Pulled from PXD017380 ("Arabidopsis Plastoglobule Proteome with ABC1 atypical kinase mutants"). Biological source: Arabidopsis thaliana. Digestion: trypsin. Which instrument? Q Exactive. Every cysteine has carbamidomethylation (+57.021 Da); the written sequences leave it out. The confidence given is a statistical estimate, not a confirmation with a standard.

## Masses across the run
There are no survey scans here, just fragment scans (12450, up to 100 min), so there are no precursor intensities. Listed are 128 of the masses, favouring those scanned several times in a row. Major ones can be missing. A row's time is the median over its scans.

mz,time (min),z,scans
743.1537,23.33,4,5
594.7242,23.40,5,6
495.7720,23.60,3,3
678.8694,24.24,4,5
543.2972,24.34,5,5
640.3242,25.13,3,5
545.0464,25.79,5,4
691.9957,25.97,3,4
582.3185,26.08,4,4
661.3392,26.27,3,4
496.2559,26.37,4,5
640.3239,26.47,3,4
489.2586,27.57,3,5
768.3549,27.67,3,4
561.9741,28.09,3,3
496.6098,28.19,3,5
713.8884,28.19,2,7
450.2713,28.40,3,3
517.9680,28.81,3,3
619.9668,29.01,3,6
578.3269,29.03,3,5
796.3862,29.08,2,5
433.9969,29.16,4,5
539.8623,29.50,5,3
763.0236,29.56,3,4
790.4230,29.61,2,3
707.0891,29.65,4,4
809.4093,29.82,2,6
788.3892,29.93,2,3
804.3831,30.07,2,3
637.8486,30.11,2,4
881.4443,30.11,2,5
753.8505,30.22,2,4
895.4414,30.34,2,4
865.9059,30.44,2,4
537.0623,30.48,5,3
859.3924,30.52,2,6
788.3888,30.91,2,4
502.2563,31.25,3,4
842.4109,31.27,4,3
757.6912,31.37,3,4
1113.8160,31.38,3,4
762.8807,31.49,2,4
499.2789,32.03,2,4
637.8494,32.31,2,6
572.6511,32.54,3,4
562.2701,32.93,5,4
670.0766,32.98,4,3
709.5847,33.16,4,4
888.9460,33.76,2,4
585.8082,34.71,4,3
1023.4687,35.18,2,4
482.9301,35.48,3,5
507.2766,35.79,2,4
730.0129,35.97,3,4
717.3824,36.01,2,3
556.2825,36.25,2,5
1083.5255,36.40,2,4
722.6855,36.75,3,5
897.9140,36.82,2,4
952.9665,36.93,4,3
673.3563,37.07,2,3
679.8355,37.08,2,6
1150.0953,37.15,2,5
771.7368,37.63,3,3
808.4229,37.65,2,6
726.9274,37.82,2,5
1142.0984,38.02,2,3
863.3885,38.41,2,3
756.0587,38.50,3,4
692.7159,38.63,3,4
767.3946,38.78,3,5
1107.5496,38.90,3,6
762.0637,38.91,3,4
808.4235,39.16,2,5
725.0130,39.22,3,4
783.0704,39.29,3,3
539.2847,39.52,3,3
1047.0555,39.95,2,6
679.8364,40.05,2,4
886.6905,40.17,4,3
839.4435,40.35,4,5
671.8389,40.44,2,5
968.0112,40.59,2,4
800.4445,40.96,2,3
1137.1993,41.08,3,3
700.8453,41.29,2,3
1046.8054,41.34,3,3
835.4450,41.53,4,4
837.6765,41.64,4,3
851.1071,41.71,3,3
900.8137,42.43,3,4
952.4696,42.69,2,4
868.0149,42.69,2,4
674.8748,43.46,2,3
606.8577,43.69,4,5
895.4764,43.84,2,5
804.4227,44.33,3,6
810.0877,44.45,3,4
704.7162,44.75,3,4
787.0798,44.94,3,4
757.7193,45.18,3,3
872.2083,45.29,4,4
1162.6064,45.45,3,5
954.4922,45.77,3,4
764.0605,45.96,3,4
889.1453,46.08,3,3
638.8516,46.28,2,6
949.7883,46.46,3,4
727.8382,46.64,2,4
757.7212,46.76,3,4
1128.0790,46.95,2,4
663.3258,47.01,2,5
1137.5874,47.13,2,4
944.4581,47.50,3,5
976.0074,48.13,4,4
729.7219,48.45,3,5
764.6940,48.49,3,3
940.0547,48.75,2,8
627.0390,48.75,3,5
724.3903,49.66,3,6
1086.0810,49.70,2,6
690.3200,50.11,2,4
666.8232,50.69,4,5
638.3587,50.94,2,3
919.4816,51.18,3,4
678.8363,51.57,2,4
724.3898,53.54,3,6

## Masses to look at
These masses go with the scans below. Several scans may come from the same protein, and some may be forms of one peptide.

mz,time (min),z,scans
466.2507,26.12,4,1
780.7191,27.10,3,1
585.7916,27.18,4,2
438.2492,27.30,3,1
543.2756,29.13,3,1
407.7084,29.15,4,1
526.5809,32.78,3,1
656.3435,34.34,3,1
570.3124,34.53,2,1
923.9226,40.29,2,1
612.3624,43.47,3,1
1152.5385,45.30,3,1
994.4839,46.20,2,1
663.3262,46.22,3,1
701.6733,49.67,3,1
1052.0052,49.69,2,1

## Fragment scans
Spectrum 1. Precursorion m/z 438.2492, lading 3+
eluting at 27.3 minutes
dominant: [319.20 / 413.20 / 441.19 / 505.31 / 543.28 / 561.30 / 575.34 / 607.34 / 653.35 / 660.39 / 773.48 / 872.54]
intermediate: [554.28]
Peptide: VGM[Oxidation]HVIVEITAK
Match confidence: almost certain
Peak identities: y3 = 319.20, y6 = 660.39, y7 = 773.48, y8 = 872.54, y9^2+ = 505.31, y11^2+ = 607.34, b4 = 441.19, b6 = 653.35, y11-64^2+ = 575.34, a4 = 413.20

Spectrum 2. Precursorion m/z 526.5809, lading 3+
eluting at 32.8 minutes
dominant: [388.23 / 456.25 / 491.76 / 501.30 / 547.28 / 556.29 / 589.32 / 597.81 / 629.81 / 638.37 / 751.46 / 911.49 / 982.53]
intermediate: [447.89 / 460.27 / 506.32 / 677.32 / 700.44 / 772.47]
Peptide: DGFM[Oxidation]EACLHLVNR
Match confidence: almost certain
Peak identities: y5 = 638.37, y6 = 751.46, y7 = 911.49, y7^2+ = 456.25, y8 = 982.53, y8^2+ = 491.76, y9^2+ = 556.29, y10^2+ = 629.81, y9-18^2+ = 547.28, y10-64^2+ = 597.81

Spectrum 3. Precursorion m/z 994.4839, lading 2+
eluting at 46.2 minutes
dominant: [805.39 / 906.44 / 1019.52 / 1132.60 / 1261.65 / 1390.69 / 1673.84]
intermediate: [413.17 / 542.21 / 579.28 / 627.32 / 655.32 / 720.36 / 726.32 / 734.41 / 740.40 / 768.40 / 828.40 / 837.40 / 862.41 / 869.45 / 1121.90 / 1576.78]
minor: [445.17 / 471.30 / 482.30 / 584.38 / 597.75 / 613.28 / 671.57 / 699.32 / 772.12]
Peptide: GWAPWEEILTPEADFAR
Match confidence: almost certain
Peak identities: y5 = 579.28, y7 = 805.39, y8 = 906.44, y9 = 1019.52, y10 = 1132.60, y11 = 1261.65, y12 = 1390.69, y13 = 1576.78, y14 = 1673.84, y14^2+ = 837.40, y14-18^2+ = 828.40, int PEAD = 413.17, int PWEEIL = 768.40

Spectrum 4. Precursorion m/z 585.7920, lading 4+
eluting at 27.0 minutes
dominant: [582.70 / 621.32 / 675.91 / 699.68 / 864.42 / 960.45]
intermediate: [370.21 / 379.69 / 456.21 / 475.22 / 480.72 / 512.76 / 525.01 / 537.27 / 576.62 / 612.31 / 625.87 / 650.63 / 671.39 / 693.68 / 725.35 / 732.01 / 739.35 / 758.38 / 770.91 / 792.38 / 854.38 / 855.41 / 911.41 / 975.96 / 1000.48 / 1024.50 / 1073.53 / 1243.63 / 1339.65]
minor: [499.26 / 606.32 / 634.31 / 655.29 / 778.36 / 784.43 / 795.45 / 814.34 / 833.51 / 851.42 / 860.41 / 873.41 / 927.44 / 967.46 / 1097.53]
Peptide: KDPGSKPEEEGLLSDHPYVDK
Match confidence: almost certain
Peak identities: y5 = 621.32, y6 = 758.38, y6^2+ = 379.69, y7 = 873.41, y8 = 960.45, y8^2+ = 480.72, y9 = 1073.53, y9^2+ = 537.27, y11 = 1243.63, y15^2+ = 864.42, y15^3+ = 576.62, y18^2+ = 1000.48, y19^3+ = 699.68, y19^4+ = 525.01, b10 = 1097.53, b12^2+ = 634.31, b16^2+ = 860.41, b19^3+ = 693.68, b20^3+ = 732.01, y7-18 = 855.41, b14-18^2+ = 725.35, b16-18^2+ = 851.42, int PGSK = 370.21, int PYVD = 475.22, int PEEEGL = 655.29

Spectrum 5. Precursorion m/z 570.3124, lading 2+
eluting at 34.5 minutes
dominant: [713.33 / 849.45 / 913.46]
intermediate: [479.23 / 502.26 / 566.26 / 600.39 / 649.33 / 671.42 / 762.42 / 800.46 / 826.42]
Peptide: LISLFSGM[Oxidation]QK
Match confidence: almost certain
Peak identities: y4 = 479.23, y5 = 566.26, y6 = 713.33, y7 = 826.42, y8 = 913.46, y5-64 = 502.26, y7-64 = 762.42, y8-64 = 849.45

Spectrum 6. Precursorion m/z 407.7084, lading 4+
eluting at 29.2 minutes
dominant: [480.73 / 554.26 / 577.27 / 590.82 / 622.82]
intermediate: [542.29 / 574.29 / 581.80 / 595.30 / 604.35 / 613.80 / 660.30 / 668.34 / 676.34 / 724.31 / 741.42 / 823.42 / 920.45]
Peptide: FVHPNIDHM[Oxidation]IFNK
Match confidence: almost certain
Peak identities: y5 = 668.34, y7 = 920.45, y9^2+ = 574.29, y10^2+ = 622.82, b5 = 595.30, b7 = 823.42, b9^2+ = 554.26, y5-64 = 604.35, y6-64 = 741.42, y9-64^2+ = 542.29, y10-64^2+ = 590.82, y10-18^2+ = 613.80

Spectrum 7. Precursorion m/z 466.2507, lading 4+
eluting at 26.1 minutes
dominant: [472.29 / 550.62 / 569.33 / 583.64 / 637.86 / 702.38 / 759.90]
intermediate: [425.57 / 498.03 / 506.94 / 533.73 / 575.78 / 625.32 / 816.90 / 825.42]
Peptide: IVMDEHQRPNGIPVTR
Match confidence: highly likely
Peak identities: y4 = 472.29, y10^2+ = 569.33, y11^2+ = 637.86, y11^3+ = 425.57, y12^2+ = 702.38, y13^2+ = 759.90, y13^3+ = 506.94, y14^2+ = 825.42, y14^3+ = 550.62, y15^3+ = 583.64, y14-17^2+ = 816.90

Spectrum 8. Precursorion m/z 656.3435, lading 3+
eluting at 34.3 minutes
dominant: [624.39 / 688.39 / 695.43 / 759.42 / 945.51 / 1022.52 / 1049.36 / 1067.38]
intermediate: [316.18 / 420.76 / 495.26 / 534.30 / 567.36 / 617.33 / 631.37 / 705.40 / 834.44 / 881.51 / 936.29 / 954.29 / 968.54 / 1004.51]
Peptide: GDKPPPLETSWAGPM[Oxidation]VLR
Match confidence: highly likely
Peak identities: y4 = 534.30, y5 = 631.37, y5^2+ = 316.18, y6 = 688.39, y7 = 759.42, y8 = 945.51, b5 = 495.26, b7 = 705.40, b8 = 834.44, b10 = 1022.52, y5-64 = 567.36, y6-64 = 624.39, y7-64 = 695.43, y8-64 = 881.51, y9-64 = 968.54, b10-18 = 1004.51

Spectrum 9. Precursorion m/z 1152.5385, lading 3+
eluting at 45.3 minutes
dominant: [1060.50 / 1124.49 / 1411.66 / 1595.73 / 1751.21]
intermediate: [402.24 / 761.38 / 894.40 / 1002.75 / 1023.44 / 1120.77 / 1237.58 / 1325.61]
Peptide: GLDAYGLATLDSFTFSGSGPSSSLTEEDM[Oxidation]TNLR
Match confidence: highly likely
Peak identities: y3 = 402.24, y7 = 894.40, y8 = 1023.44, y9 = 1124.49, y10 = 1237.58, y12 = 1411.66, y14 = 1595.73, b8 = 761.38, y9-64 = 1060.50

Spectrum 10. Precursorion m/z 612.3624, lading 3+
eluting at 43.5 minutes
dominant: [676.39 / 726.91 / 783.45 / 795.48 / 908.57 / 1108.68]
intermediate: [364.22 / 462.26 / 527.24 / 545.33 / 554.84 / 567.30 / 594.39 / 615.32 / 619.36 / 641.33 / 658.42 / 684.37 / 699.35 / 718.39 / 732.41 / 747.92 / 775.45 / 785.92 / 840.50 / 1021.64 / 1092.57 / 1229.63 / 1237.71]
Peptide: GVLLTNESIIHLLEGVK
Match confidence: almost certain
Peak identities: y5 = 545.33, y6 = 658.42, y7 = 795.48, y8 = 908.57, y9 = 1021.64, y10 = 1108.68, y10^2+ = 554.84, y11 = 1237.71, y11^2+ = 619.36, y12^2+ = 676.39, y13^2+ = 726.91, y14^2+ = 783.45, y13-17^2+ = 718.39

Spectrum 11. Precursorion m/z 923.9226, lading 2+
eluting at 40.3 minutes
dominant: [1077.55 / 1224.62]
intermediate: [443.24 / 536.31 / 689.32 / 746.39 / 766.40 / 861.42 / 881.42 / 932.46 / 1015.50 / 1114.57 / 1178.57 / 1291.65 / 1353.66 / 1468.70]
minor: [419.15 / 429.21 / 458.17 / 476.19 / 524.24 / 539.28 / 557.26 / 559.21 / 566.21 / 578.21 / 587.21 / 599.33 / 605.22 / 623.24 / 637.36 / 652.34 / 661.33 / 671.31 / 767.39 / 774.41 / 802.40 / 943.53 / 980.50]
Peptide: GFSSDEFPVDETFLEK
Match confidence: almost certain
Peak identities: y4 = 536.31, y5 = 637.36, y6 = 766.40, y7 = 881.42, y8 = 980.50, y9 = 1077.55, y9^2+ = 539.28, y10 = 1224.62, y11 = 1353.66, y12 = 1468.70, b6 = 623.24, b6-18 = 605.22, int SSDE = 419.15, int PVDETF = 689.32

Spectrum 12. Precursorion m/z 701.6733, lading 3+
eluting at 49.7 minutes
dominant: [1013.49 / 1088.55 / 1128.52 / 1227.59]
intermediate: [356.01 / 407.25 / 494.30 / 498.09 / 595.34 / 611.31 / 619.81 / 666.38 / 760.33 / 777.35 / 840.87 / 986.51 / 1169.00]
Peptide: FNSDLEAVVDEW[Dioxidation]ATSLFK
Match confidence: about even
Peak identities: y4 = 494.30, y5 = 595.34, y6 = 666.38, y8 = 1013.49, y9 = 1128.52, y10 = 1227.59, b7 = 777.35, b7-17 = 760.33

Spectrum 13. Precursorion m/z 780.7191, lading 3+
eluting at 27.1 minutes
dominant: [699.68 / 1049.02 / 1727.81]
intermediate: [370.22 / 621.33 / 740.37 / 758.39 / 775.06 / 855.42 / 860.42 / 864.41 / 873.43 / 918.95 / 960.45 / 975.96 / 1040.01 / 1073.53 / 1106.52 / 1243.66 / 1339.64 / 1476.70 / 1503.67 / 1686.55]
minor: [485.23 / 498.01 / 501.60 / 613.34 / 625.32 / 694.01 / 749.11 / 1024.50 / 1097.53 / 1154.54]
The same neutral mass as scan 4, in a different charge state and at about the same time. Recurring here: scan 4's b10, b16^2+, y5, y6, y8, y9, y15^2+ and y19^3+.
Peptide: KDPGSKPEEEGLLSDHPYVDK
Match confidence: almost certain
Peak identities: y5 = 621.33, y6 = 758.39, y8 = 960.45, y9 = 1073.53, y15 = 1727.81, y15^2+ = 864.41, y19^2+ = 1049.02, y19^3+ = 699.68, y20^2+ = 1106.52, b5 = 485.23, b6 = 613.34, b10 = 1097.53, b11 = 1154.54, b16^2+ = 860.42, b19^2+ = 1040.01, y6-18 = 740.37, y15-18^2+ = 855.42, b12-18^2+ = 625.32

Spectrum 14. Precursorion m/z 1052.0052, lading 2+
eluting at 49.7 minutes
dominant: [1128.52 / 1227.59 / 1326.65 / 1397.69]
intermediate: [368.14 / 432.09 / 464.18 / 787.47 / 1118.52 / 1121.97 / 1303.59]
Peptide: FNSDLEAVVDEW[Dioxidation]ATSLFK
Match confidence: less likely
Peak identities: y9 = 1128.52, y10 = 1227.59, y11 = 1326.65, y12 = 1397.69, b4 = 464.18

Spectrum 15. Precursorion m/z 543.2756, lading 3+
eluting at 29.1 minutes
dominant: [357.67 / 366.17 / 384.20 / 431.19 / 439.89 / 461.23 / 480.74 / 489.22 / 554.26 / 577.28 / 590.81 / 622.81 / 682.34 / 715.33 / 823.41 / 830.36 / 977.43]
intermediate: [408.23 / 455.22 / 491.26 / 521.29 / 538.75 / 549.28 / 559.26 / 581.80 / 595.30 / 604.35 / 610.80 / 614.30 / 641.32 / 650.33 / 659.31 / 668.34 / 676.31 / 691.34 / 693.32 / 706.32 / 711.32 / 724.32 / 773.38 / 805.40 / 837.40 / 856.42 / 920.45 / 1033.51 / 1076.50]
Same neutral mass as scan 6, in a different charge state and at about the same time. Shared peaks include that scan's b5, b7, b9^2+, y5, y7 and y10^2+.
Peptide: FVHPNIDHM[Oxidation]IFNK
Match confidence: almost certain
Peak identities: y3 = 408.23, y5 = 668.34, y6 = 805.40, y7 = 920.45, y8 = 1033.51, y10^2+ = 622.81, y11^2+ = 691.34, b3 = 384.20, b5 = 595.30, b7 = 823.41, b8^2+ = 480.74, b9^2+ = 554.26, b10^2+ = 610.80, y5-64 = 604.35, y10-64^2+ = 590.81, y10-17^2+ = 614.30, y11-18^2+ = 682.34, int PNIDH = 577.28

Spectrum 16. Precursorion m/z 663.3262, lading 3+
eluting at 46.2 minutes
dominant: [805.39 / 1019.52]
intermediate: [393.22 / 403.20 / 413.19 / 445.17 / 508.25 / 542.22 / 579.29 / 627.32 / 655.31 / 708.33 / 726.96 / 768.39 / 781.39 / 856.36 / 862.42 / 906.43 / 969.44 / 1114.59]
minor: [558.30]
The same neutral mass as scan 3, in a different charge state and at about the same time. Shared peaks include scan 3's y5, y7, y8 and y9.
Peptide: GWAPWEEILTPEADFAR
Match confidence: almost certain
Peak identities: y3 = 393.22, y4 = 508.25, y5 = 579.29, y6 = 708.33, y7 = 805.39, y7^2+ = 403.20, y8 = 906.43, y9 = 1019.52, b7 = 856.36, b8 = 969.44, y10-18 = 1114.59, y10-17^2+ = 558.30, int WEE = 445.17, int PWEE = 542.22, int PWEEI = 655.31, int PWEEIL = 768.39

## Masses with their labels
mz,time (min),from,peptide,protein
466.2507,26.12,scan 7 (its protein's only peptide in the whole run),IVMDEHQRPNGIPVTR,MAD1 (rests on one peptide)
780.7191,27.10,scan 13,KDPGSKPEEEGLLSDHPYVDK,PTAC10
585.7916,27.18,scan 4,KDPGSKPEEEGLLSDHPYVDK,PTAC10
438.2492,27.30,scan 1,VGM[Oxidation]HVIVEITAK,PTAC10
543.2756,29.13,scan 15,FVHPNIDHM[Oxidation]IFNK,PTAC10
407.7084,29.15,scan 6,FVHPNIDHM[Oxidation]IFNK,PTAC10
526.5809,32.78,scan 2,DGFM[Oxidation]EACLHLVNR,At1g71810
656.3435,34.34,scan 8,GDKPPPLETSWAGPM[Oxidation]VLR,PTAC10
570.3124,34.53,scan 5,LISLFSGM[Oxidation]QK,At1g71810
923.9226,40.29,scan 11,GFSSDEFPVDETFLEK,PTAC10
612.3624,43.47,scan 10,GVLLTNESIIHLLEGVK,LACS3
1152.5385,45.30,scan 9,GLDAYGLATLDSFTFSGSGPSSSLTEEDM[Oxidation]TNLR,At1g71810
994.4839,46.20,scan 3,GWAPWEEILTPEADFAR,PTAC10
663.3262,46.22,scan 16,GWAPWEEILTPEADFAR,PTAC10
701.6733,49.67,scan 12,FNSDLEAVVDEW[Dioxidation]ATSLFK (only a guess),"At1g71810, if the peptide is right"
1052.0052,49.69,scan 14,FNSDLEAVVDEW[Dioxidation]ATSLFK (only a guess),"At1g71810, if the peptide is right"

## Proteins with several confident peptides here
- Scans 1, 3, 4, 6, 8, 11, 13, 15 and 16: 6 peptides of Protein PLASTID TRANSCRIPTIONALLY ACTIVE 10 (PTAC10, F4JF21). These scans cover residues 41-56, 77-93, 144-161, 316-327, 341-353 and 383-403 of its 668 residues.
- Scans 2, 5 and 9: 3 peptides of Uncharacterized aarF domain-containing protein kinase At1g71810, chloroplastic (At1g71810, Q94BU1). These scans cover residues 374-386, 569-601 and 606-615 of its 692 residues. Scans 12 and 14 may belong here too.